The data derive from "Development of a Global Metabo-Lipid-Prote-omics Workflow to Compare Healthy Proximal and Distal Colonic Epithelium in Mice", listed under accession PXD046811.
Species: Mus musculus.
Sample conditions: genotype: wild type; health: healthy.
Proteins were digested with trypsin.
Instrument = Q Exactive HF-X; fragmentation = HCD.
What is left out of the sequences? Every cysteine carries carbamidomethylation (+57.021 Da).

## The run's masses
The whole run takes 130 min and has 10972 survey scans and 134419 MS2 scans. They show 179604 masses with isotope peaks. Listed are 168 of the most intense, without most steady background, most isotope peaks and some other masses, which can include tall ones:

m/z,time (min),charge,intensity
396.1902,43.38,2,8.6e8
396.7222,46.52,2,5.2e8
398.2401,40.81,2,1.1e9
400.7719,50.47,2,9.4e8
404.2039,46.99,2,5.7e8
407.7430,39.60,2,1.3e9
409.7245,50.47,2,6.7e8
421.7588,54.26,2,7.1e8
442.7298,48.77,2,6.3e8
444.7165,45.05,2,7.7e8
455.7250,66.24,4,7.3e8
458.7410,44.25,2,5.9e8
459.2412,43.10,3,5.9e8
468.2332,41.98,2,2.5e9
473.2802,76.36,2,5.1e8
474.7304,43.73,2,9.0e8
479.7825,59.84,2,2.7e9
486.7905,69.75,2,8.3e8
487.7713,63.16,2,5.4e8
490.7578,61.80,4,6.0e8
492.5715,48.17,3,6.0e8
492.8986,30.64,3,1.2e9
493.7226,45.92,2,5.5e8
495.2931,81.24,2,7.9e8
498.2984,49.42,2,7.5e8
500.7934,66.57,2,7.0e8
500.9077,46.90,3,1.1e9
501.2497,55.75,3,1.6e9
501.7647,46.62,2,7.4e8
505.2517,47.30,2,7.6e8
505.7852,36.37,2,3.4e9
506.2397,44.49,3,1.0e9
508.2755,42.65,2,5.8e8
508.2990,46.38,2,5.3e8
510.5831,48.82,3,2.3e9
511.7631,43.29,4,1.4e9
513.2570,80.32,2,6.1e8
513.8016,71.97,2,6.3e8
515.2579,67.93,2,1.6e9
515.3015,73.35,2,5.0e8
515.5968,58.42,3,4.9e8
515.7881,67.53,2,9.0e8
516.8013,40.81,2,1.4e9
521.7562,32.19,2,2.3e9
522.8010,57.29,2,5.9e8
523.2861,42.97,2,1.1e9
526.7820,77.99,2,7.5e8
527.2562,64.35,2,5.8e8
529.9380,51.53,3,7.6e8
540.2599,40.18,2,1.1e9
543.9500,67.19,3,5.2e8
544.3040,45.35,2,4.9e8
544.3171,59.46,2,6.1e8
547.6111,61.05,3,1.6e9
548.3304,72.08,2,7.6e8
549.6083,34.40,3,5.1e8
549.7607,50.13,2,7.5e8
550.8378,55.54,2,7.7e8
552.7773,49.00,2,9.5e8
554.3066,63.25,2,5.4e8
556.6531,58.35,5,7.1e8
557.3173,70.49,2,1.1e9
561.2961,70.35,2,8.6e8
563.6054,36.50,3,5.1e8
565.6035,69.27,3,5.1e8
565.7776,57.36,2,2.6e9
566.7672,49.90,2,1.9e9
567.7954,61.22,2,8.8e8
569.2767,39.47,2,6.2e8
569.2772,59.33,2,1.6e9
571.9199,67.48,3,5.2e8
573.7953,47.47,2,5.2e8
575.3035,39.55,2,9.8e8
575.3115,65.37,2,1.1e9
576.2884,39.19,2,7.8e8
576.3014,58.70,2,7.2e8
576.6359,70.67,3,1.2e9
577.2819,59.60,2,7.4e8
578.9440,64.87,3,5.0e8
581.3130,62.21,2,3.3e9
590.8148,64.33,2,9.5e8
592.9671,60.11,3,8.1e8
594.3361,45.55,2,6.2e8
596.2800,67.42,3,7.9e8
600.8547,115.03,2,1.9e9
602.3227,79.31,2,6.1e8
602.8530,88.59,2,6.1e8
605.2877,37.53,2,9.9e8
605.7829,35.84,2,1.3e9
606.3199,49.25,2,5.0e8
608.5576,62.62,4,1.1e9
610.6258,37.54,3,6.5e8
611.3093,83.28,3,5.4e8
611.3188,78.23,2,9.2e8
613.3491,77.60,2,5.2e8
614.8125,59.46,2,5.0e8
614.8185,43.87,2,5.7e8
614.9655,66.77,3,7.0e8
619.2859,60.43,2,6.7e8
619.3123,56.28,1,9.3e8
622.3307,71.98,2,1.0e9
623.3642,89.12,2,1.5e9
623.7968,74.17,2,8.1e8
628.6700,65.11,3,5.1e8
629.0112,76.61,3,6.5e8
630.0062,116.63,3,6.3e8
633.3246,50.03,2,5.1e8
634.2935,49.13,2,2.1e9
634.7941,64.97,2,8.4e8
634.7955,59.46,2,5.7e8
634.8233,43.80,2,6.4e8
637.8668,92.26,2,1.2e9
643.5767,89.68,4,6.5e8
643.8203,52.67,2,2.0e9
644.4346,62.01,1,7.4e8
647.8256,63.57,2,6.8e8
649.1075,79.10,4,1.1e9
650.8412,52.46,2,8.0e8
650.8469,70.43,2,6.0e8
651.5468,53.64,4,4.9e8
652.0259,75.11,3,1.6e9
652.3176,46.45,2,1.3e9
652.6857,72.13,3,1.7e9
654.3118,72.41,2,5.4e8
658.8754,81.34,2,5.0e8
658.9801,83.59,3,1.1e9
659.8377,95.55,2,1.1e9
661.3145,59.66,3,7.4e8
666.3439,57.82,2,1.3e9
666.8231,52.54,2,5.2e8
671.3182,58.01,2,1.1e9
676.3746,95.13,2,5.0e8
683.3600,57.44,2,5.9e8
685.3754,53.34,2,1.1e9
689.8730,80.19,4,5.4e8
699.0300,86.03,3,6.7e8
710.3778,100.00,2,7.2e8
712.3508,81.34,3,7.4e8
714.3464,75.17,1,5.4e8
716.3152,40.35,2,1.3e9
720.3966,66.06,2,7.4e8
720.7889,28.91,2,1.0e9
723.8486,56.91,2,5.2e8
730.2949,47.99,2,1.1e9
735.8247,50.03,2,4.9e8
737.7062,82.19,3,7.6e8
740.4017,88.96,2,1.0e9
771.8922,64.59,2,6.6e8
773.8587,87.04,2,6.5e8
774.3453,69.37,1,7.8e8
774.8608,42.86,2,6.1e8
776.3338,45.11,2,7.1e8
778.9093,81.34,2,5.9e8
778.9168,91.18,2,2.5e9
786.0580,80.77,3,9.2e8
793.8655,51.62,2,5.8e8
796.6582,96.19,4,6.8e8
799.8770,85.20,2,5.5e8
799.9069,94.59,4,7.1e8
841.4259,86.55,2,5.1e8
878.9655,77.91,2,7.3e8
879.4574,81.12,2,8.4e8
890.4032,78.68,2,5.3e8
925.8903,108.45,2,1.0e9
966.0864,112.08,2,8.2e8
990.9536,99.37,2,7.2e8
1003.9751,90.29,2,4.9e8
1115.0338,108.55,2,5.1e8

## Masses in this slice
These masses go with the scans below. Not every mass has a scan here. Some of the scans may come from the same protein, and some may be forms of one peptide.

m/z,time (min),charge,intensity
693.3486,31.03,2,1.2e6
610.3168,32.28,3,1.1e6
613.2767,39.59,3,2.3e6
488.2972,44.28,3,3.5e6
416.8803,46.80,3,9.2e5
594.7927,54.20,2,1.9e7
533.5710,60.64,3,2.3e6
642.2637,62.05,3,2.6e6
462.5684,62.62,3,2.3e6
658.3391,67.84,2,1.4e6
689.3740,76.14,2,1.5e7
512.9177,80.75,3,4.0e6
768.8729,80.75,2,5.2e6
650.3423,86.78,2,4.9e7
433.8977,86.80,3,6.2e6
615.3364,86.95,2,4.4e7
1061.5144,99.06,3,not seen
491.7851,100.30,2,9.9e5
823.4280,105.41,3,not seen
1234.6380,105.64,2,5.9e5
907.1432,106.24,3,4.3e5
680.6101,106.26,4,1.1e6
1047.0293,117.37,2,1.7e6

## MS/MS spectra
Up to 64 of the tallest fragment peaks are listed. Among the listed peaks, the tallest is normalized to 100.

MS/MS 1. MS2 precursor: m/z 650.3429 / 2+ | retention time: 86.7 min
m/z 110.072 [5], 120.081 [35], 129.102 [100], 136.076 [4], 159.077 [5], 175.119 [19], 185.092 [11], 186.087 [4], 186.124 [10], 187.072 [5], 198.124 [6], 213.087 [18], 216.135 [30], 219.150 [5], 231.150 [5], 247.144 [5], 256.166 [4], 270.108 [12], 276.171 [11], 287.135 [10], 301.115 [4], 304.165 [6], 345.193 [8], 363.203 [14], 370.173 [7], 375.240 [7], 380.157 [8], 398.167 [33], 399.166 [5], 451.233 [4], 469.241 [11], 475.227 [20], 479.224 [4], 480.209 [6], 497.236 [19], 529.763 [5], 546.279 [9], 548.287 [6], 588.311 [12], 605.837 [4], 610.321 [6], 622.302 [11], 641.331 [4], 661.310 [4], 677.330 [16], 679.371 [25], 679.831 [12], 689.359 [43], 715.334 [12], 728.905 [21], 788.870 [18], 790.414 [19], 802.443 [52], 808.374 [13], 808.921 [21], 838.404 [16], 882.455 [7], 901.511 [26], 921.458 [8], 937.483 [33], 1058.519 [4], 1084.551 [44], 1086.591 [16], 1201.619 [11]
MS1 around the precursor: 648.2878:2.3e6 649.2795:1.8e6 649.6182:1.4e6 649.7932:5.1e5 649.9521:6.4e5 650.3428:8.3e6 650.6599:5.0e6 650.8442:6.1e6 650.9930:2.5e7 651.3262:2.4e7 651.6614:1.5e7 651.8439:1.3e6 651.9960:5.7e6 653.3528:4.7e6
Ions assigned: 175.119 is y1 +R, 548.287 is y4 +EMI, 677.330 is y5 +E, 790.414 is y6 +I, 937.483 is y7 +F, 469.241 is y7²⁺, 1084.551 is y8 +F, 216.135 is b2 +SK, 363.203 is b3 +F, 198.124 is b2-H2O, 345.193 is b3-H2O, 641.331 is parent-H2O²⁺, 120.081 is immonium F
Sequences that fit:
- SKFFIEEMIR, 0.99
Protein: UDP-glucose 4-epimerase (Gale, Q8R059)

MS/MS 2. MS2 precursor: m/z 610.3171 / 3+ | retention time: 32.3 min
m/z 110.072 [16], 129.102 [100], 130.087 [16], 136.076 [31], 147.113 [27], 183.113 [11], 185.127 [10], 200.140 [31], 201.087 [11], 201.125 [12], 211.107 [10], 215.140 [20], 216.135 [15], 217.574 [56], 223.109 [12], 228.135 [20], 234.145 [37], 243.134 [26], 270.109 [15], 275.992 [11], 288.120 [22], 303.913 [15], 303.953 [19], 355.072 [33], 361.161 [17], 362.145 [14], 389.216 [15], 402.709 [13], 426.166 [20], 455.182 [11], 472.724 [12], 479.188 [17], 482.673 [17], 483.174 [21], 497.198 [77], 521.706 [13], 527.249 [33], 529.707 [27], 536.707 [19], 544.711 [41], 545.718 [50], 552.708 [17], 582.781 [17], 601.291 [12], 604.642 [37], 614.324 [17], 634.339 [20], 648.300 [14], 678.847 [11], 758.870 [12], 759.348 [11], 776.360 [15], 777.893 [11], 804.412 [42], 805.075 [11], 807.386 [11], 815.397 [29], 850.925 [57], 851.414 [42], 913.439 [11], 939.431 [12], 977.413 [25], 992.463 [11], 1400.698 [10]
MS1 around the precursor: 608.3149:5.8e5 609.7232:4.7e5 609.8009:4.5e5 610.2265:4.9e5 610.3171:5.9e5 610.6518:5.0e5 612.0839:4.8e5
Ions assigned: 147.113 is y1 +K, 389.216 is y3 +NQ, 614.324 is y5 +PQ, 678.847 is y11²⁺, 758.870 is y12²⁺ +C, 815.397 is y13²⁺ +L, 850.925 is y14²⁺ +A, 200.140 is b2 +KA, 777.893 is b13²⁺, 129.102 is y1-H2O, 130.087 is y1-NH3, 183.113 is b2-NH3, 604.642 is parent-NH3³⁺
Sequences that fit:
- KALCSLRQEEPQNQK, 0.99
Protein: Protein PML (Pml, Q60953)

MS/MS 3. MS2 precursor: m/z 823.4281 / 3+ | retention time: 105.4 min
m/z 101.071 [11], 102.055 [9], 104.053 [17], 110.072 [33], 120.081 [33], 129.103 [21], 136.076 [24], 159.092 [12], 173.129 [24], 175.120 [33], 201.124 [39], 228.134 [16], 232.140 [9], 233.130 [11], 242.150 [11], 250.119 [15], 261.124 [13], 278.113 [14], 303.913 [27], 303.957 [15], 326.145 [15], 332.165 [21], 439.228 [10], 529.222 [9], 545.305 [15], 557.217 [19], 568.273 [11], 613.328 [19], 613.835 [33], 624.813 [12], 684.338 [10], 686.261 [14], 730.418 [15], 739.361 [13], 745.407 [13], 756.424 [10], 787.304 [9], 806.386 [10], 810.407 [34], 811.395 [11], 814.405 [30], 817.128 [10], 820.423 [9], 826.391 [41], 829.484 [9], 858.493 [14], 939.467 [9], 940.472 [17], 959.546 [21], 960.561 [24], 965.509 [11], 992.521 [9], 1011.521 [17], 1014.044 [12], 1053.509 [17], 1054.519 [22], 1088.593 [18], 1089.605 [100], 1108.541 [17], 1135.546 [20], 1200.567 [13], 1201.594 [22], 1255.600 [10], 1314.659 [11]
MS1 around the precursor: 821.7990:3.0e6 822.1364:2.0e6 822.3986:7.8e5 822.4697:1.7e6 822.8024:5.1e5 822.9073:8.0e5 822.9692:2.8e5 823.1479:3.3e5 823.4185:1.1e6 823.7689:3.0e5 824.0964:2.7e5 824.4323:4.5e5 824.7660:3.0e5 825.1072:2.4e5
Ions assigned: 175.120 is y1 +R, 232.140 is y2 +G, 730.418 is y7, 829.484 is y8 +V, 1089.605 is y10 +PY, 545.305 is y10²⁺, 810.407 is b8, 1135.546 is b11 +PNN, 242.150 is AIG internal, 326.145 is PNN internal, 439.228 is IPNN internal, 101.071 is immonium Q, 102.055 is immonium E, 104.053 is immonium M, 136.076 is immonium Y
Sequences that fit:
- IGEDPQGIPNNLMPYVSQVAIGR, 0.90
Protein: UDP-glucose 4-epimerase (Gale, Q8R059)
Another precursor seems to contribute: TVMLFNLGSAYCLR [z=2] - 201.124 is b2, 332.165 is b3, 826.391 is y7, 939.467 is y8, 1053.509 is y9

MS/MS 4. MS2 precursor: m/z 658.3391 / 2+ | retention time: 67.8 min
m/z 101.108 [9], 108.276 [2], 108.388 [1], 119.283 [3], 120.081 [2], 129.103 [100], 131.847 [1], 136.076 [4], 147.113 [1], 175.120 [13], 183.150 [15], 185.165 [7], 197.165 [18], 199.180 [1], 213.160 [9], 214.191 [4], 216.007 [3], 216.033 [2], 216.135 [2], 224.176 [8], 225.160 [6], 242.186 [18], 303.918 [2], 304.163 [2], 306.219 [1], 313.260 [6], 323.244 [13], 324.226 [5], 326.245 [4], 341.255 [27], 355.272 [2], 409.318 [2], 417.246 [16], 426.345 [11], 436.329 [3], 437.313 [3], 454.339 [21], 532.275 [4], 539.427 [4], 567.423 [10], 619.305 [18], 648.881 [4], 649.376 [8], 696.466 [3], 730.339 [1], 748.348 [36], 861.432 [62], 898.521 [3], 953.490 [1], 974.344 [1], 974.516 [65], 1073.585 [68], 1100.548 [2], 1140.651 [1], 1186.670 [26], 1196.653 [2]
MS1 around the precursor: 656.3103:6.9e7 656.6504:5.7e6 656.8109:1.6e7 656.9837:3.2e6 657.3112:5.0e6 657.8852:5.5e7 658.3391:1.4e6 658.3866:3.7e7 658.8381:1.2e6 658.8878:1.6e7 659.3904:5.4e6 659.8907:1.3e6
Ions assigned: 175.120 is y1 +R, 953.490 is y7, 1100.548 is y8 +F, 216.135 is b2 +SK, 101.108 is immonium K, 120.081 is immonium F
Sequences that fit:
- SKFFIEEM[Oxidation]IR, 0.25
- KSFFIEEM[Oxidation]IR, 0.20
These differ by one swap of neighbours.
Protein: UDP-glucose 4-epimerase (Gale, Q8R059), if the peptide is right

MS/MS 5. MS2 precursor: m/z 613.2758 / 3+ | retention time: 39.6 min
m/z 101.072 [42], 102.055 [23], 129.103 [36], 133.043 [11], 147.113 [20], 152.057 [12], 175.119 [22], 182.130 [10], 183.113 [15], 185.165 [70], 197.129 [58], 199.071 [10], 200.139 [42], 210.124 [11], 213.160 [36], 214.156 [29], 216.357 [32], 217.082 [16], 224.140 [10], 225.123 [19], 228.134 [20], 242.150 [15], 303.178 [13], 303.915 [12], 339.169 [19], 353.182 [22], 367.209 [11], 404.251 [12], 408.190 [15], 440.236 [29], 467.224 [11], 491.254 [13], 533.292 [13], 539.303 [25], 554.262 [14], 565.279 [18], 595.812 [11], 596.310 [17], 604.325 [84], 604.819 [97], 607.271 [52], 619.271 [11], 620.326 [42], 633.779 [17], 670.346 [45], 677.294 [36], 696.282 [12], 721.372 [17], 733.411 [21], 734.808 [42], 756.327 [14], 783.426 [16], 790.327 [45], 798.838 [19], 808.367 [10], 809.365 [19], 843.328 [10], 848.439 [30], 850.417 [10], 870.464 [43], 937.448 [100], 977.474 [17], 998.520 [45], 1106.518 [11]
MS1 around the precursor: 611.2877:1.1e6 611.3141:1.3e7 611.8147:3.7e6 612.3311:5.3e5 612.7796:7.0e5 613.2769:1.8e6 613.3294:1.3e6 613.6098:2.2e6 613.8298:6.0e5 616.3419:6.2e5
Ions assigned: 147.113 is y1 +K, 404.251 is y3 +KE, 533.292 is y4 +E, 620.326 is y5 +S, 733.411 is y6 +L, 367.209 is y6²⁺, 848.439 is y7 +D, 977.474 is y8 +E, 1106.518 is y9 +E, 633.779 is y10²⁺ +C, 677.294 is y11²⁺ +S, 734.808 is y12²⁺ +D, 798.838 is y13²⁺ +Q, 242.150 is b2 +QL, 129.103 is y1-H2O, 790.327 is y13-NH3²⁺, 224.140 is b2-H2O, 225.123 is b2-NH3, 353.182 is b3-NH3, 467.224 is b4-H2O, 554.262 is b5-H2O, 843.328 is b7-H2O, 101.072 is a1, 214.156 is a2, 607.271 is parent-H2O³⁺, 102.055 is immonium E, 133.043 is immonium C(cam)
Sequences that fit:
- QLQDSCEEDLSEKEK, 0.99
Protein: Coiled-coil domain-containing protein 85C (Ccdc85c, E9Q6B2)
Another precursor seems to contribute: QVQSLMVHQR [z=2] - 175.119 is y1, 228.134 is b2, 303.178 is y2, 440.236 is y3, 539.303 is y4, 670.346 is y5, 783.426 is y6, 870.464 is y7, 998.520 is y8

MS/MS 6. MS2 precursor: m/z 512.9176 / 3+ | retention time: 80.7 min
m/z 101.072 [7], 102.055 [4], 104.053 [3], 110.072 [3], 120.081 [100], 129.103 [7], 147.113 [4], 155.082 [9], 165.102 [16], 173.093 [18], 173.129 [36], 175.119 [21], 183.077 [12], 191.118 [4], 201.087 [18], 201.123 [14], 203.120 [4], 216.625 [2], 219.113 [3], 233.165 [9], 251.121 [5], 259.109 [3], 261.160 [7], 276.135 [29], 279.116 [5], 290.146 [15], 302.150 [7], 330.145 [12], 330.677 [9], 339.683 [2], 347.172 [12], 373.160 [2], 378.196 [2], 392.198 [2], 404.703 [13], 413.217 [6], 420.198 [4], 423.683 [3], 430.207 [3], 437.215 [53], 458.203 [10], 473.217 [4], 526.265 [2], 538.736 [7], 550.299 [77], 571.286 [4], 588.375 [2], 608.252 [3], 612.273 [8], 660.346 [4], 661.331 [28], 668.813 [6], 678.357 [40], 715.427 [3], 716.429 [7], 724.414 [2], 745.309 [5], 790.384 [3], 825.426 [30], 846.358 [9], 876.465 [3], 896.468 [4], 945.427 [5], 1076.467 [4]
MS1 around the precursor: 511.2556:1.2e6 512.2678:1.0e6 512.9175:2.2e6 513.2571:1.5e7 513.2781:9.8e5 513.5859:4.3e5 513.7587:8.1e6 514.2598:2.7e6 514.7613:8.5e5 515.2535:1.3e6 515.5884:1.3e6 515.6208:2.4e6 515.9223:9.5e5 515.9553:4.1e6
Ions assigned: 147.113 is y1 +K, 378.196 is y4 +GSS, 608.252 is y6 +DD, 745.309 is y7 +H, 373.160 is y7²⁺, 846.358 is y8 +T, 423.683 is y8²⁺, 945.427 is y9 +V, 473.217 is y9²⁺, 1076.467 is y10 +M, 538.736 is y10²⁺, 612.273 is y11²⁺ +F, 668.813 is y12²⁺ +L, 201.123 is b2 +SL, 129.103 is y1-H2O, 173.129 is a2, 392.198 is LFM internal, 104.053 is immonium M, 110.072 is immonium H, 120.081 is immonium F
Sequences that fit:
- SLLFMVTHDDGSSK, 0.99
Protein: Protein FAM3B (Fam3b, Q9D309)
Another precursor seems to contribute: EAFQLFDR [z=2] - 175.119 is y1, 201.087 is b2, 290.146 is y2, 437.215 is y3, 550.299 is y4, 678.357 is y5, 825.426 is y6, 896.468 is y7

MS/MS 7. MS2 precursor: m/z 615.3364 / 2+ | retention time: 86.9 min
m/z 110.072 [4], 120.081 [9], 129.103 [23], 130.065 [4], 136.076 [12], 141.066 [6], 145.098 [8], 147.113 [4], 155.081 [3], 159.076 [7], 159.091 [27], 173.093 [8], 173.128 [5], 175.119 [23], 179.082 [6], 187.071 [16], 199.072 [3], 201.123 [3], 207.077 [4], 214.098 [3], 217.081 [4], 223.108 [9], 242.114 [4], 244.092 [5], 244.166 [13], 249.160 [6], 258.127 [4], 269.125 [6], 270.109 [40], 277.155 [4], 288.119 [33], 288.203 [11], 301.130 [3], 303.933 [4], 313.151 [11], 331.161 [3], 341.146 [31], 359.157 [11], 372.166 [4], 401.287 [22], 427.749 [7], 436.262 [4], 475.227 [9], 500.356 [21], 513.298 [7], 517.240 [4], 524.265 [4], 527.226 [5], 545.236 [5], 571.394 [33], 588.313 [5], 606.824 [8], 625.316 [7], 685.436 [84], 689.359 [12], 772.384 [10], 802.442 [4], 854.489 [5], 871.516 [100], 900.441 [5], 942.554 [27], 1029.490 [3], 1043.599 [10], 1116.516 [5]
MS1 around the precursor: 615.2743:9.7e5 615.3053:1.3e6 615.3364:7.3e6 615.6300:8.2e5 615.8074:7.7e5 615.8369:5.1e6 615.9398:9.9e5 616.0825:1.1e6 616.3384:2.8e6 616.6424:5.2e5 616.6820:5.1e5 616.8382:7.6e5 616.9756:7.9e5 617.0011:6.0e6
Ions assigned: 175.119 is y1 +R, 288.203 is y2 +L, 401.287 is y3 +L, 500.356 is y4 +V, 571.394 is y5 +A, 685.436 is y6 +N, 871.516 is y7 +W, 436.262 is y7²⁺, 942.554 is y8 +A, 1043.599 is y9 +T, 187.071 is b2 +AD, 288.119 is b3 +T, 359.157 is b4 +A, 545.236 is b5 +W, 854.489 is y7-NH3, 427.749 is y7-NH3²⁺, 513.298 is y9-H2O²⁺, 270.109 is b3-H2O, 341.146 is b4-H2O, 527.226 is b5-H2O, 159.076 is a2, 331.161 is a4, 517.240 is a5, 606.824 is parent-NH3²⁺, 145.098 is TA-CO internal, 155.081 is TA-H2O internal, 173.093 is TA internal, 199.072 is DT-H2O internal, 217.081 is DT internal, 301.130 is WN internal, 372.166 is AWN internal, 159.091 is immonium W
Sequences that fit:
- ADTAWNAVLLR, 0.99
Protein: UDP-glucose 4-epimerase (Gale, Q8R059)

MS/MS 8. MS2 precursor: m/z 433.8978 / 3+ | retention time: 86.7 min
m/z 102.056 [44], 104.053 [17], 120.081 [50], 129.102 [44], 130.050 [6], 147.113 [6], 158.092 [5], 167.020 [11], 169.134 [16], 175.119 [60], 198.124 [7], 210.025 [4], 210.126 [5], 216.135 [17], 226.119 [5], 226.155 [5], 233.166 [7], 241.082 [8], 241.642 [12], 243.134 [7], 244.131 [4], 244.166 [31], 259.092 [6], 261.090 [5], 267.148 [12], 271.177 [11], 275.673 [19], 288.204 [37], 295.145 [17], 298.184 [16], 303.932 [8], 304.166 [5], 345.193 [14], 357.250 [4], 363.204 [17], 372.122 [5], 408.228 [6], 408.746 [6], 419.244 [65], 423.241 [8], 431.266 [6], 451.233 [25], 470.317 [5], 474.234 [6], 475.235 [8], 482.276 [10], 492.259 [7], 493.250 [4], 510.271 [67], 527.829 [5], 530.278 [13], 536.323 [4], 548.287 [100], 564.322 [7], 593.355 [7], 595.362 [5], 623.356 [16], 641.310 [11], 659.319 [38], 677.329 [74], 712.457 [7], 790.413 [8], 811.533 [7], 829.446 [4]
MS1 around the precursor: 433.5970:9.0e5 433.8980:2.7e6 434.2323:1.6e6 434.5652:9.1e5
The same neutral mass as scan 1, at another charge and at about the same time. Shared peaks include that scan's b2, b3, y1, y4, y5 and y6.
Ions assigned: 175.119 is y1 +R, 288.204 is y2 +I, 419.244 is y3 +M, 210.126 is y3²⁺, 548.287 is y4 +E, 677.329 is y5 +E, 790.413 is y6 +I, 216.135 is b2 +SK, 363.204 is b3 +F, 510.271 is b4 +F, 623.356 is b5 +I, 158.092 is y1-NH3, 271.177 is y2-NH3, 530.278 is y4-H2O, 659.319 is y5-H2O, 198.124 is b2-H2O, 345.193 is b3-H2O, 492.259 is b4-H2O, 493.250 is b4-NH3, 482.276 is a4, 595.362 is a5, 241.082 is EE-H2O internal, 243.134 is IE internal, 259.092 is EE internal, 261.090 is EM internal, 267.148 is FF-CO internal, 295.145 is FF internal, 408.228 is FFI internal, 423.241 is KFF internal, 536.323 is KFFI internal, 102.056 is immonium E, 104.053 is immonium M, 120.081 is immonium F
Sequences that fit:
- SKFFIEEMIR, 0.99
Protein: UDP-glucose 4-epimerase (Gale, Q8R059)
Another precursor seems to contribute: LMDKVELLLPK [z=3] - 147.113 is y1, 244.166 is y2, 357.250 is y3, 712.457 is y6, 811.533 is y7, 829.446 is b7

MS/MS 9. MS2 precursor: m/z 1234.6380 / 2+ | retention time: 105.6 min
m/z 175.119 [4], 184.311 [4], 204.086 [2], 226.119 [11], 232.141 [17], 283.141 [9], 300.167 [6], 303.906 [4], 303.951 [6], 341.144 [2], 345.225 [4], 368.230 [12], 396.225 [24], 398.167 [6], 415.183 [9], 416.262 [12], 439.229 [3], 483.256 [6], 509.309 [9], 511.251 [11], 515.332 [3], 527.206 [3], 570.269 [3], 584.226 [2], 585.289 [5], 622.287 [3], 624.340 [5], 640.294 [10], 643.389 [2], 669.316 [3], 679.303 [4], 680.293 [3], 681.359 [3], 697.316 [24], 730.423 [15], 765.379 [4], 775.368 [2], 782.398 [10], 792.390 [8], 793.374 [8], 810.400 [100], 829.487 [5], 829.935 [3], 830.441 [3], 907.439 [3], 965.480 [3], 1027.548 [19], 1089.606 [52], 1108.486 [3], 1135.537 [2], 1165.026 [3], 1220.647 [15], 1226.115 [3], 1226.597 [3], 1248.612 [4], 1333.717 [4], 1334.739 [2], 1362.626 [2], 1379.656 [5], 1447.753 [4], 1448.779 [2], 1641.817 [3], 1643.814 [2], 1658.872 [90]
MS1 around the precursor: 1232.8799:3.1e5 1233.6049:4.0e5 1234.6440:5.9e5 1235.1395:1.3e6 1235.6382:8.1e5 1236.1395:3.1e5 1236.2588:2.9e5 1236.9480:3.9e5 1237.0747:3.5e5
The same neutral mass as scan 3, in a different charge state and at about the same time. Recurring here: scan 3's b8, b11, y1, y2, y7, y8 and y10.
Ions assigned: 175.119 is y1 +R, 232.141 is y2 +G, 345.225 is y3 +I, 416.262 is y4 +A, 515.332 is y5 +V, 643.389 is y6 +Q, 730.423 is y7 +S, 829.487 is y8 +V, 1089.606 is y10 +PY, 1220.647 is y11 +M, 1658.872 is y15, 829.935 is y15²⁺, 1027.548 is y19²⁺, 415.183 is b4, 640.294 is b6 +PQ, 697.316 is b7 +G, 810.400 is b8 +I, 1135.537 is b11 +PNN, 1248.612 is b12 +L, 1379.656 is b13 +M, 622.287 is b6-H2O, 679.303 is b7-H2O, 680.293 is b7-NH3, 792.390 is b8-H2O, 793.374 is b8-NH3, 1362.626 is b13-NH3, 669.316 is a7, 1226.115 is parent-NH3²⁺, 226.119 is PQ internal, 283.141 is PQG internal, 341.144 is DPQ internal, 396.225 is PQGI internal, 398.167 is DPQG internal, 439.229 is IPNN internal, 570.269 is PNNLM internal, 830.441 is y15²⁺ isotope
Sequences that fit:
- IGEDPQGIPNNLMPYVSQVAIGR, 0.99
Protein: UDP-glucose 4-epimerase (Gale, Q8R059)

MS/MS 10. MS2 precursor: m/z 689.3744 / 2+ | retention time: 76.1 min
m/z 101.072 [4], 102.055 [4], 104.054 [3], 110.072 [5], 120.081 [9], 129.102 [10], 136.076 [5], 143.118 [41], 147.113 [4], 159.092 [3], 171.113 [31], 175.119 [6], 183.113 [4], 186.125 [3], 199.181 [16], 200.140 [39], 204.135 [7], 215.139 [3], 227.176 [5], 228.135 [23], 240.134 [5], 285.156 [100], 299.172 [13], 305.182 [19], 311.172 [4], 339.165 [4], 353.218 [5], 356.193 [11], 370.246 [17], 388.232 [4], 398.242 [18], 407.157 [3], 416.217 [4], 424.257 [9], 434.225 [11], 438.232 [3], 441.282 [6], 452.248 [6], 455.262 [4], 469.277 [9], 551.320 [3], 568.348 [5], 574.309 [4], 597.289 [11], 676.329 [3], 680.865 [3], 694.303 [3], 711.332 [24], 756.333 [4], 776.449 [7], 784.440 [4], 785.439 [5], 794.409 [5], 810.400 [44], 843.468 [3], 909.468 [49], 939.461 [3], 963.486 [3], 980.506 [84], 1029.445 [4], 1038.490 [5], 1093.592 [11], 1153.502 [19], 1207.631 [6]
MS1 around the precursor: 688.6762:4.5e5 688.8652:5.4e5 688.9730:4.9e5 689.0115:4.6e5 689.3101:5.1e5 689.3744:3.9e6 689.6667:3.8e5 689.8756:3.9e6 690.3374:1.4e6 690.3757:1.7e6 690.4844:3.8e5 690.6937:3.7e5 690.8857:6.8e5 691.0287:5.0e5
Ions assigned: 147.113 is y1 +K, 204.135 is y2 +G, 305.182 is y3 +T, 434.225 is y4 +E, 597.289 is y5 +Y, 711.332 is y6 +N, 810.400 is y7 +V, 909.468 is y8 +V, 980.506 is y9 +A, 1093.592 is y10 +I, 1207.631 is y11 +N, 171.113 is b2 +GI, 285.156 is b3 +N, 398.242 is b4 +I, 469.277 is b5 +A, 568.348 is b6 +V, 129.102 is y1-H2O, 186.125 is y2-H2O, 416.217 is y4-H2O, 694.303 is y6-NH3, 963.486 is y9-NH3, 452.248 is b5-NH3, 551.320 is b6-NH3, 143.118 is a2, 370.246 is a4, 441.282 is a5, 680.865 is parent-NH3²⁺, 200.140 is IN-CO internal, 228.135 is IN internal, 299.172 is NIA internal, 407.157 is NYE internal, 102.055 is immonium E, 136.076 is immonium Y
Sequences that fit:
- GINIAVVNYETGK, 0.99
Protein: Protein FAM3B (Fam3b, Q9D309)

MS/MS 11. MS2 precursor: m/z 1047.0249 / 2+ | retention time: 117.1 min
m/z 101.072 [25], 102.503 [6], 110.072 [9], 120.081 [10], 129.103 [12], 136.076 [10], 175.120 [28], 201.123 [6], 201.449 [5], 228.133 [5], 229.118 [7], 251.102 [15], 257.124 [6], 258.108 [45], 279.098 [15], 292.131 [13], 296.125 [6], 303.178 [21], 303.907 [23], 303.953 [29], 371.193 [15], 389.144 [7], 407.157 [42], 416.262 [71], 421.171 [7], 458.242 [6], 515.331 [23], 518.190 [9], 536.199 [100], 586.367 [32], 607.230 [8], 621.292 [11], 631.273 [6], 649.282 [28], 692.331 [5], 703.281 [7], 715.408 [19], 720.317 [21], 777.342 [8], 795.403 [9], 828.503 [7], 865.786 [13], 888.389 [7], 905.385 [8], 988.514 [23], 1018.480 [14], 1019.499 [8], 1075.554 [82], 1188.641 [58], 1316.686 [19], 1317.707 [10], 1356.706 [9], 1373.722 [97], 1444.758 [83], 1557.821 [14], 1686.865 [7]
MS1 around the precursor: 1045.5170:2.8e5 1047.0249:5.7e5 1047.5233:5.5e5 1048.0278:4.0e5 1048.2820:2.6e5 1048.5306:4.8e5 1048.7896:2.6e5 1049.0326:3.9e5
Ions assigned: 175.120 is y1 +R, 303.178 is y2 +Q, 416.262 is y3 +L, 515.331 is y4 +V, 586.367 is y5 +A, 715.408 is y6 +E, 828.503 is y7 +L, 988.514 is y8 +C, 1075.554 is y9 +S, 1188.641 is y10 +L, 1316.686 is y11 +Q, 1373.722 is y12 +G, 1444.758 is y13 +A, 1557.821 is y14 +I, 1686.865 is y15 +E, 279.098 is b2 +DY, 407.157 is b3 +Q, 536.199 is b4 +E, 649.282 is b5 +I, 720.317 is b6 +A, 777.342 is b7 +G, 905.385 is b8 +Q, 1018.480 is b9 +L, 1356.706 is y12-NH3, 389.144 is b3-H2O, 518.190 is b4-H2O, 631.273 is b5-H2O, 703.281 is b6-NH3, 888.389 is b8-NH3, 251.102 is a2, 621.292 is a5, 201.123 is LS internal, 257.124 is AGQ internal, 258.108 is QE internal, 292.131 is YQ internal, 371.193 is QEI internal, 421.171 is YQE internal, 101.072 is immonium Q, 136.076 is immonium Y
Sequences that fit:
- DYQEIAGQLSCLEAVLQR, 0.99
Protein: Protein PML (Pml, Q60953)

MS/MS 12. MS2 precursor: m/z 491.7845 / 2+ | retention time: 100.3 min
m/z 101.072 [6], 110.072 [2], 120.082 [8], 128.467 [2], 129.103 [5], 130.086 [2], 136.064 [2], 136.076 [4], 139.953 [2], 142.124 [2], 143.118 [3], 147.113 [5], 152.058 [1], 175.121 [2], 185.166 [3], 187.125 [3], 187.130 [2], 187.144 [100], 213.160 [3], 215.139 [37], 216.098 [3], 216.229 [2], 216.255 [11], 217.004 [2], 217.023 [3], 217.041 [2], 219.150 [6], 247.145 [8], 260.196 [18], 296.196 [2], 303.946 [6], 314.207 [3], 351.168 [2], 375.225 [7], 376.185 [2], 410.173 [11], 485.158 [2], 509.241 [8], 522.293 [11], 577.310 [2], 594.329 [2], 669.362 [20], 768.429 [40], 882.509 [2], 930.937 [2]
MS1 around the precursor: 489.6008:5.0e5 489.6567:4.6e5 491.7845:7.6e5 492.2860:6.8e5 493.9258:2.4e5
Ions assigned: 147.113 is y1 +K, 260.196 is y2 +L, 375.225 is y3 +D, 522.293 is y4 +F, 669.362 is y5 +F, 768.429 is y6 +V, 215.139 is b2 +TL, 314.207 is b3 +V, 129.103 is y1-H2O, 130.086 is y1-NH3, 296.196 is b3-H2O, 187.144 is a2, 185.166 is LV-CO internal, 213.160 is LV internal, 219.150 is VF-CO internal, 247.145 is VF internal, 376.185 is FDL internal, 410.173 is FFD internal, 509.241 is VFFD internal, 120.082 is immonium F
Sequences that fit:
- TLVFFDLK, 0.99
Protein: Protein PML (Pml, Q60953)

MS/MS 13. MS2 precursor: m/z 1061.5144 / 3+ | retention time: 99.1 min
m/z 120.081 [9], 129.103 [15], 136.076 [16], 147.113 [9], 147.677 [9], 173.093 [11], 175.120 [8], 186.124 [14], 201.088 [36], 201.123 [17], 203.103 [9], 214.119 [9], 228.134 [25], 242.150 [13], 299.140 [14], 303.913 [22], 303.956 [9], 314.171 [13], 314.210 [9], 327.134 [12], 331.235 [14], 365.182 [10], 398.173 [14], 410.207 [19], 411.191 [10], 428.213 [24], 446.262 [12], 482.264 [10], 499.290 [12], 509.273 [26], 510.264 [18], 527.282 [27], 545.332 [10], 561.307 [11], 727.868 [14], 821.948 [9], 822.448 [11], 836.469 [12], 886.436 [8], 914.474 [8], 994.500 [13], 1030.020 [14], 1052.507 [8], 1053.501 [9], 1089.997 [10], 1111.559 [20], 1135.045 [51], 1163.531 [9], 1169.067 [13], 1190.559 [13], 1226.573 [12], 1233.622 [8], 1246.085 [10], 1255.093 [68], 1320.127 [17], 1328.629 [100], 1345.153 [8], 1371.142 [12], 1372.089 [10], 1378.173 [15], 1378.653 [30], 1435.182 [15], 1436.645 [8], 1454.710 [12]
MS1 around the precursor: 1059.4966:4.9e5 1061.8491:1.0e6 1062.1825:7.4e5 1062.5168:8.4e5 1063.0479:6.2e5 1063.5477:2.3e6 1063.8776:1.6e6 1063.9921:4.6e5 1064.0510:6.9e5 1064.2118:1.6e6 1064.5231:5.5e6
Ions assigned: 147.113 is y1 +K, 331.235 is y3 +LA, 446.262 is y4 +D, 545.332 is y5 +V, 821.948 is y15²⁺, 994.500 is y18²⁺ +TED, 1030.020 is y19²⁺ +A, 1111.559 is y20²⁺ +Y, 1169.067 is y21²⁺ +D, 1226.573 is y22²⁺ +D, 1255.093 is y23²⁺ +G, 1328.629 is y24²⁺ +F, 1378.173 is y25²⁺ +V, 1435.182 is y26²⁺ +N, 201.088 is b2 +EA, 314.171 is b3 +L, 428.213 is b4 +N, 527.282 is b5 +V, 129.103 is y1-H2O, 201.123 is y2-NH3, 314.210 is y3-NH3, 1246.085 is y23-H2O²⁺, 1320.127 is y24-NH3²⁺, 410.207 is b4-H2O, 411.191 is b4-NH3, 509.273 is b5-H2O, 510.264 is b5-NH3, 173.093 is a2, 499.290 is a5, 186.124 is NV-CO internal, 214.119 is NV internal, 228.134 is LN internal, 120.081 is immonium F, 136.076 is immonium Y, 822.448 is y15²⁺ isotope
Sequences that fit:
- EALNVFGDDYATEDGTGVRDYIHVVDLAK, 0.99
Protein: UDP-glucose 4-epimerase (Gale, Q8R059)

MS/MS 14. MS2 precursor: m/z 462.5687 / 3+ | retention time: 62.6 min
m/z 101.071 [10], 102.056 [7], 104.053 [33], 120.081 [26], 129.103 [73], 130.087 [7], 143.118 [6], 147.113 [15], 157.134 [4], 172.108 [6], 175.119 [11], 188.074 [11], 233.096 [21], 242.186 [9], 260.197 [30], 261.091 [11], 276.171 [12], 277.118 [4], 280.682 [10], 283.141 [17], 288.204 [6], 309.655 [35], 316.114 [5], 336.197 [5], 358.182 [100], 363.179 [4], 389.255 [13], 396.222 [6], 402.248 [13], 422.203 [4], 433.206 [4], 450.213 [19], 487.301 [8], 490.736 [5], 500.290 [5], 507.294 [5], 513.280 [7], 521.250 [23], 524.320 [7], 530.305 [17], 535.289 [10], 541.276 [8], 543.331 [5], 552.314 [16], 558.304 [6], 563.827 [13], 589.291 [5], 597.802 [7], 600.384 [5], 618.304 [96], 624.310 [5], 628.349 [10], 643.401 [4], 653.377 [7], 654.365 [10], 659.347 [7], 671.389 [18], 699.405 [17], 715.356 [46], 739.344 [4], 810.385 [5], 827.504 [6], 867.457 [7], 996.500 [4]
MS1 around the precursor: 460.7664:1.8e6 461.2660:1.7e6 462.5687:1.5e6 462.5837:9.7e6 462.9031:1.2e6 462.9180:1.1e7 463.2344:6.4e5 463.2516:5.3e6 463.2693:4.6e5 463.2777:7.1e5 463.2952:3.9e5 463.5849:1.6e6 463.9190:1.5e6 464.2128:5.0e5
Ions assigned: 175.119 is y1 +R, 618.304 is y8, 309.655 is y8²⁺, 654.365 is b9, 996.500 is b15, 450.213 is y13-H2O²⁺, 521.250 is y15-H2O²⁺
Sequences that fit:
- AALAAAGGAGGGGGGAGSR, 0.60
Protein: Coiled-coil domain-containing protein 85C (Ccdc85c, E9Q6B2), if the peptide is right

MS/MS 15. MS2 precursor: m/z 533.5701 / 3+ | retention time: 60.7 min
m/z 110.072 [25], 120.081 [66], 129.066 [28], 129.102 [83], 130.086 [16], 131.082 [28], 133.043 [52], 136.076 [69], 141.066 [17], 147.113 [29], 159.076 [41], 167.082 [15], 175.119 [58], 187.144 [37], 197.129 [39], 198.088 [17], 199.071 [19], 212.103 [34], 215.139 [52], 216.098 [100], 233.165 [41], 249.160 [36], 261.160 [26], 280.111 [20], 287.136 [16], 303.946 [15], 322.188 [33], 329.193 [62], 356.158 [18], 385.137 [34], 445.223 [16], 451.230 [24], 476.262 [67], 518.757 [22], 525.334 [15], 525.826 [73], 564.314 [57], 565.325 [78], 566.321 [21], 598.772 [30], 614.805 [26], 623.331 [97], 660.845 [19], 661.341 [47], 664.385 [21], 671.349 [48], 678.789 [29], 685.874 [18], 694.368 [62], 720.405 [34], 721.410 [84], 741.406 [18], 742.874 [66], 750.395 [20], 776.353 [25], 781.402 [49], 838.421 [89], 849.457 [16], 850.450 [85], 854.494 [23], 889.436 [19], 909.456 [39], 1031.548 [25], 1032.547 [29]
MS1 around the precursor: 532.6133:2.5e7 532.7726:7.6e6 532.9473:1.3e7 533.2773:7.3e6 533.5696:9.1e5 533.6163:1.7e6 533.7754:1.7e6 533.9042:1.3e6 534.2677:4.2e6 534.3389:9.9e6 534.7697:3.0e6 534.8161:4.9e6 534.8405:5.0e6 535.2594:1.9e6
Ions assigned: 147.113 is y1 +K, 776.353 is y6, 889.436 is y7 +L, 445.223 is y7²⁺, 518.757 is y8²⁺ +F, 598.772 is y9²⁺ +C, 678.789 is y10²⁺ +C, 129.102 is y1-H2O, 130.086 is y1-NH3, 215.139 is a2, 120.081 is immonium F, 133.043 is immonium C(cam)
Sequences that fit:
- ELCCFLDDDRQK, 0.90
Protein: Coiled-coil domain-containing protein 85C (Ccdc85c, E9Q6B2)
Another precursor seems to contribute: ASAGSAFFPGR [z=2] - 159.076 is b2, 175.119 is y1, 287.136 is b4, 329.193 is y3, 476.262 is y4, 623.331 is y5, 694.368 is y6, 781.402 is y7, 838.421 is y8, 909.456 is y9

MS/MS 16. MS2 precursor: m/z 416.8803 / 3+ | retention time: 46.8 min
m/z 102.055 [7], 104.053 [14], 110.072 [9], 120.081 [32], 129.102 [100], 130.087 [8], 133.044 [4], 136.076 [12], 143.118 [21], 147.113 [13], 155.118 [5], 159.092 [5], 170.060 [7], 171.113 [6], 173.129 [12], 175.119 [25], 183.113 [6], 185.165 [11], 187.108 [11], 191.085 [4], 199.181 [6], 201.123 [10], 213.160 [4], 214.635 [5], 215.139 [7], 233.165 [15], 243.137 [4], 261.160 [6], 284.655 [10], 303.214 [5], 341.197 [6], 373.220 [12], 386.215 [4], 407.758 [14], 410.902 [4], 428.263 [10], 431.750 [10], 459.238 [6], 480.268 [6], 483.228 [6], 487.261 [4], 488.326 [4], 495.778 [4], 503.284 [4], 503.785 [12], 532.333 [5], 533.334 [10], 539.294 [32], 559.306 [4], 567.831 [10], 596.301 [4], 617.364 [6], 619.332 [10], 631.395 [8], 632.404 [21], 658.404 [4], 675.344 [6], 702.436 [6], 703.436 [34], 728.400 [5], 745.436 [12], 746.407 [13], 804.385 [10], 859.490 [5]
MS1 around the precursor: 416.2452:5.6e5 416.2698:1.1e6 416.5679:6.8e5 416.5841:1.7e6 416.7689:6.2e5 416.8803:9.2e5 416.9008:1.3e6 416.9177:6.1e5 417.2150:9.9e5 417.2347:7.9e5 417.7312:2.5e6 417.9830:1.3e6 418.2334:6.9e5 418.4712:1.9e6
Ions assigned: 175.119 is y1 +R, 303.214 is y2 +K, 675.344 is y6, 804.385 is y7 +E, 459.238 is y8²⁺ +I, 191.085 is a2, 102.055 is immonium E, 104.053 is immonium M
Sequences that fit:
- MSLIEEEGGKR, 0.90
Protein: Glycogen phosphorylase, liver form (Pygl, Q9ET01)

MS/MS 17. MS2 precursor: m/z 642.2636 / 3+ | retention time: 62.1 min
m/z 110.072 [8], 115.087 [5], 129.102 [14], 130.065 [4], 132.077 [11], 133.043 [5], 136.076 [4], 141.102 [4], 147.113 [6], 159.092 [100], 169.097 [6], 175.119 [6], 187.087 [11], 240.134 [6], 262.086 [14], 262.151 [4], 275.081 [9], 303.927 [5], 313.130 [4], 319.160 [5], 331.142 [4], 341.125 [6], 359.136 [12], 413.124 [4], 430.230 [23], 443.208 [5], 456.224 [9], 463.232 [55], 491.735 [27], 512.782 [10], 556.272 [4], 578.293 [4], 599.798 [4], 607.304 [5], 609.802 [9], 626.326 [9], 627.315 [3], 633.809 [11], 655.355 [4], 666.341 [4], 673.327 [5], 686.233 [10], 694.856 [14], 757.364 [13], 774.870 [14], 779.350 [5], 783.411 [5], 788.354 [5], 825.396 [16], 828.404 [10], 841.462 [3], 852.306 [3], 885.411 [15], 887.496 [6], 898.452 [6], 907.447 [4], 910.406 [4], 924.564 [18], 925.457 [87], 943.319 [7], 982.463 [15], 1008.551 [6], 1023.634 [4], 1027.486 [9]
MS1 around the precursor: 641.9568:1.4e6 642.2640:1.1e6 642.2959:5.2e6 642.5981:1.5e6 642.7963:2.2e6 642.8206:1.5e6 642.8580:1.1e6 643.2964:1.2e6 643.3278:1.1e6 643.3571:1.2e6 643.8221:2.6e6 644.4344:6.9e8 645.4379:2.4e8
Ions assigned: 175.119 is y1 +R, 673.327 is y5, 788.354 is y6 +D, 885.411 is y7 +P, 443.208 is y7²⁺, 982.463 is y8 +P, 491.735 is y8²⁺, 413.124 is b3 +CDH, 686.233 is b5 +WS, 943.319 is b7 +PC, 133.043 is a1, 110.072 is immonium H, 136.076 is immonium Y, 159.092 is immonium W
Sequences that fit:
- CDHWSPCPPDTYAYR, 0.99
Protein: Protein FAM3B (Fam3b, Q9D309)
Another precursor seems to contribute: DGWPAMGIHGDK [z=2] - 147.113 is y1, 319.160 is y3, 359.136 is b3, 626.326 is y6, 757.364 is y7, 828.404 is y8, 925.457 is y9

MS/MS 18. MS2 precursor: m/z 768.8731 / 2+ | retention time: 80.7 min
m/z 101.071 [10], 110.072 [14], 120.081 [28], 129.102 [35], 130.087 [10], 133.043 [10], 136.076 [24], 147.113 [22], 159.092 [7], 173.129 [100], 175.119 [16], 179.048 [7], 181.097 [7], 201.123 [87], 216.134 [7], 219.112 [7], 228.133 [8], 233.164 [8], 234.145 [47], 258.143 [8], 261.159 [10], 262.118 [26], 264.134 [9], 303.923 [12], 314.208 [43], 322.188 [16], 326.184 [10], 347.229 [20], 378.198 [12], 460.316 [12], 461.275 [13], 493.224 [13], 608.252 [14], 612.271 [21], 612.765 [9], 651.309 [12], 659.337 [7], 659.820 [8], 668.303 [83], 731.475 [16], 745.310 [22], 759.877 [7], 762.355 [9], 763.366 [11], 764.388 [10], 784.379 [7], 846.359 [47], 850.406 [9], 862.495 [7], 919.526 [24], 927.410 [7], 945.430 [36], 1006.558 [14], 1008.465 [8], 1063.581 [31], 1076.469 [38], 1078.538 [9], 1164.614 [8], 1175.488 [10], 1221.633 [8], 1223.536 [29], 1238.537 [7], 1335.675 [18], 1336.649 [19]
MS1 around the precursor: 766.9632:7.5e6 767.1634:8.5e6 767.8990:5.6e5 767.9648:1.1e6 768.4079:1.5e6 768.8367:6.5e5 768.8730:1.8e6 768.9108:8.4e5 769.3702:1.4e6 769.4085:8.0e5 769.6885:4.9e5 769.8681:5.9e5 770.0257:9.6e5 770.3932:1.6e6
Same neutral mass as scan 6, in a different charge state and at about the same time. Shared peaks include that scan's y1, y4, y6, y7, y8, y9, y10 and y11²⁺.
Ions assigned: 147.113 is y1 +K, 234.145 is y2 +S, 378.198 is y4 +GS, 493.224 is y5 +D, 608.252 is y6 +D, 745.310 is y7 +H, 846.359 is y8 +T, 945.430 is y9 +V, 1076.469 is y10 +M, 1223.536 is y11 +F, 612.271 is y11²⁺, 201.123 is b2 +SL, 314.208 is b3 +L, 461.275 is b4 +F, 129.102 is y1-H2O, 130.087 is y1-NH3, 216.134 is y2-H2O, 927.410 is y9-H2O, 173.129 is a2, 233.164 is LF-CO internal, 261.159 is LF internal, 110.072 is immonium H, 120.081 is immonium F
Sequences that fit:
- SLLFMVTHDDGSSK, 0.99
Protein: Protein FAM3B (Fam3b, Q9D309)

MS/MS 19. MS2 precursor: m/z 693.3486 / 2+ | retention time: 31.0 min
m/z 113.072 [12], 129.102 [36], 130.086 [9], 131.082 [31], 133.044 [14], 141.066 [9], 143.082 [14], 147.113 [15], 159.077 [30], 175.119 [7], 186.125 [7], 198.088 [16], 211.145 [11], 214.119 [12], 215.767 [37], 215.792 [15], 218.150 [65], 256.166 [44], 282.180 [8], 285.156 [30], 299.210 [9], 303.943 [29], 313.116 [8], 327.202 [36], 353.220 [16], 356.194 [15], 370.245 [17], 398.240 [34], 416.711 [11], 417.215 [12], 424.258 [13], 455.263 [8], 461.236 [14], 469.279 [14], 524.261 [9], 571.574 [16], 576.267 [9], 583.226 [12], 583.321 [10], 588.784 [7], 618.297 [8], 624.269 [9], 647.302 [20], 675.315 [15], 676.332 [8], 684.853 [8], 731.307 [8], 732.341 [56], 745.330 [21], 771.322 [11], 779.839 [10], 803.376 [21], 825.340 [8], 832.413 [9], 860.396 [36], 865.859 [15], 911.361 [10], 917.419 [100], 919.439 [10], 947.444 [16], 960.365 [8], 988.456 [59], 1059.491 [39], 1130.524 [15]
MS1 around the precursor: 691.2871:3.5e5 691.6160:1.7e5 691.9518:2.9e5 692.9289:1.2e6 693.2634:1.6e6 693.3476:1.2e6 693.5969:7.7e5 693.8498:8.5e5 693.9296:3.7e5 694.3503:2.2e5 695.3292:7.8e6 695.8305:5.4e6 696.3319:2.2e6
Ions assigned: 175.119 is y1 +R, 618.297 is y8, 675.315 is y9 +G, 732.341 is y10 +G, 803.376 is y11 +A, 860.396 is y12 +G, 917.419 is y13 +G, 988.456 is y14 +A, 1059.491 is y15 +A, 1130.524 is y16 +A, 143.082 is b2 +AA, 256.166 is b3 +L, 327.202 is b4 +A, 398.240 is b5 +A, 469.279 is b6 +A, 583.321 is b8 +GG, 299.210 is a4, 370.245 is a5, 214.119 is AAA internal
Sequences that fit:
- AALAAAGGAGGGGGGAGSR, 0.99
Protein: Coiled-coil domain-containing protein 85C (Ccdc85c, E9Q6B2)

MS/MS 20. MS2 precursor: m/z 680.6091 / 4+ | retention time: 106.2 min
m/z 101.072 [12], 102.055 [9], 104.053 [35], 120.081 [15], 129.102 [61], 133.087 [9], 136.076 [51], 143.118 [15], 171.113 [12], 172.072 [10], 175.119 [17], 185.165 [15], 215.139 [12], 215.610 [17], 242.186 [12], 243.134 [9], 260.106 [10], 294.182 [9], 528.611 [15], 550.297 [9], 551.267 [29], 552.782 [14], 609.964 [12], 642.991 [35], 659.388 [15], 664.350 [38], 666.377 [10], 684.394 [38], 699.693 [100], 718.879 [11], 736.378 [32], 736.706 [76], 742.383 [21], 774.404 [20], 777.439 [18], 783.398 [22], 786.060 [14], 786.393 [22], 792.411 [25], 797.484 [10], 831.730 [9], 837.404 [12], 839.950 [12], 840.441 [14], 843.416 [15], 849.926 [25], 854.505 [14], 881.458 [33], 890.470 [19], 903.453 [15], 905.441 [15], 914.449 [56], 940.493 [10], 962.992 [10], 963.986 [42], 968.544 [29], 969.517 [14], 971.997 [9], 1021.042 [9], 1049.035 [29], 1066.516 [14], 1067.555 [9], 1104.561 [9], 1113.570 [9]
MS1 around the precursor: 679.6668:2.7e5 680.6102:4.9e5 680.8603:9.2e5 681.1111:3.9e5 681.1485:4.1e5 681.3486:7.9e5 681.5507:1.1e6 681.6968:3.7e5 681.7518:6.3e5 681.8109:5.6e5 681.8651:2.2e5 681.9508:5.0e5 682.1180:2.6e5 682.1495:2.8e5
Ions assigned: 551.267 is y5, 664.350 is y6 +L, 777.439 is y7 +L, 940.493 is y8 +Y, 881.458 is y16²⁺, 242.186 is b2 +KL, 783.398 is b15²⁺, 839.950 is b16²⁺ +L, 890.470 is b17²⁺ +T, 971.997 is b18²⁺ +Y, 129.102 is y1-H2O, 774.404 is b15-H2O²⁺, 962.992 is b18-H2O²⁺, 101.072 is immonium Q, 102.055 is immonium E, 136.076 is immonium Y
Sequences that fit:
- KLNVSSDTIQHGVEGLTYLLTESSK, 0.90
Protein: COMM domain-containing protein 2 (Commd2, Q8BXC6)

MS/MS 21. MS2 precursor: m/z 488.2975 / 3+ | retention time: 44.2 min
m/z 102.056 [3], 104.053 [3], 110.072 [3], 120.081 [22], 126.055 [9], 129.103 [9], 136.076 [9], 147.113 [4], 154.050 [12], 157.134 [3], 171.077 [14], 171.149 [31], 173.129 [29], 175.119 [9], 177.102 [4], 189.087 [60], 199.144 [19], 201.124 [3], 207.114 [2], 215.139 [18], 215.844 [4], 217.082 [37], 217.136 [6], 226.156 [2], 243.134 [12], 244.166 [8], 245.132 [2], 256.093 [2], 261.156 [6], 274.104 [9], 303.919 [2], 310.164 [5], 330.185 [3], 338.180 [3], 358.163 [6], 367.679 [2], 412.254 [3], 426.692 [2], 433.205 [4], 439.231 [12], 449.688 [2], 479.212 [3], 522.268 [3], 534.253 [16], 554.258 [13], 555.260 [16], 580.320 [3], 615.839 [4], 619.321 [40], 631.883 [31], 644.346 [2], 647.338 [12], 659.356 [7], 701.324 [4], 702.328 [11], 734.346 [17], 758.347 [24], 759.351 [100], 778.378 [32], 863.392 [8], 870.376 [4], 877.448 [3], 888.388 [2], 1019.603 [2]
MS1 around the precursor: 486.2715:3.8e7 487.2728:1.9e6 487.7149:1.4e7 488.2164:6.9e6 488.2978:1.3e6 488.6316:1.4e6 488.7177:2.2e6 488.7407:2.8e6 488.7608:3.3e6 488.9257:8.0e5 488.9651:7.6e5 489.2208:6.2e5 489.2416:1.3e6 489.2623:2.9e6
Ions assigned: 147.113 is y1 +K, 244.166 is y2 +P, 412.254 is y4 +PA, 631.883 is y12²⁺, 201.124 is b2 +SI, 129.103 is y1-H2O, 226.156 is y2-H2O, 173.129 is a2, 102.056 is immonium E
Sequences that fit:
- SIGERPVLKAPAPK, 0.90
Protein: Protein FAM3B (Fam3b, Q9D309)
Another precursor seems to contribute: SEGFDTYR [z=2] - 175.119 is y1, 217.082 is b2, 274.104 is b3, 338.180 is y2, 439.231 is y3, 554.258 is y4, 701.324 is y5, 758.347 is y6

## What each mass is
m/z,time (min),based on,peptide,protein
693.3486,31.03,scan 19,AALAAAGGAGGGGGGAGSR,Ccdc85c
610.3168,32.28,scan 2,KALCSLRQEEPQNQK,Pml
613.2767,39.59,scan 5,QLQDSCEEDLSEKEK,Ccdc85c
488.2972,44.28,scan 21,SIGERPVLKAPAPK,Fam3b
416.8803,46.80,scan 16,MSLIEEEGGKR,Pygl
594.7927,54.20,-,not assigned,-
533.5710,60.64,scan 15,ELCCFLDDDRQK,Ccdc85c
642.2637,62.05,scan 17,CDHWSPCPPDTYAYR,Fam3b
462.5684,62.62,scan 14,AALAAAGGAGGGGGGAGSR (uncertain),"Ccdc85c, if the peptide is right"
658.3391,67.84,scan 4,SKFFIEEM[Oxidation]IR (only a guess),"Gale, if the peptide is right"
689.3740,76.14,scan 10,GINIAVVNYETGK,Fam3b
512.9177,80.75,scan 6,SLLFMVTHDDGSSK,Fam3b
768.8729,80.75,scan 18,SLLFMVTHDDGSSK,Fam3b
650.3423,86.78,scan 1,SKFFIEEMIR,Gale
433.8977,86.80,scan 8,SKFFIEEMIR,Gale
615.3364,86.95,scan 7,ADTAWNAVLLR,Gale
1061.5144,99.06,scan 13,EALNVFGDDYATEDGTGVRDYIHVVDLAK,Gale
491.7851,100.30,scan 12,TLVFFDLK,Pml
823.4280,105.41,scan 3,IGEDPQGIPNNLMPYVSQVAIGR,Gale
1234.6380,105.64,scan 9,IGEDPQGIPNNLMPYVSQVAIGR,Gale
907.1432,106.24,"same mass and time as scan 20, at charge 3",KLNVSSDTIQHGVEGLTYLLTESSK,Commd2
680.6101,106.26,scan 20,KLNVSSDTIQHGVEGLTYLLTESSK,Commd2
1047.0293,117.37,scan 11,DYQEIAGQLSCLEAVLQR,Pml

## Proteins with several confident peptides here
- Scans 1, 3, 7, 8, 9 and 13: 4 peptides of UDP-glucose 4-epimerase (Gale, Q8R059). These scans cover residues 159-168, 173-183, 196-218 and 220-248 of its 347 residues. Scan 4 may belong here too.
- Scans 2, 11 and 12: 3 peptides of Protein PML (Pml, Q60953). These scans cover residues 312-329, 358-372 and 619-626 of its 885 residues.
- Scans 5, 15 and 19: 3 peptides of Coiled-coil domain-containing protein 85C (Ccdc85c, E9Q6B2). These scans cover residues 90-101, 160-178 and 369-383 of its 420 residues. Scan 14 may belong here too.
- Scans 6, 10, 17, 18 and 21: 4 peptides of Protein FAM3B (Fam3b, Q9D309). These scans cover residues 46-59, 63-77, 108-120 and 149-162 of its 235 residues.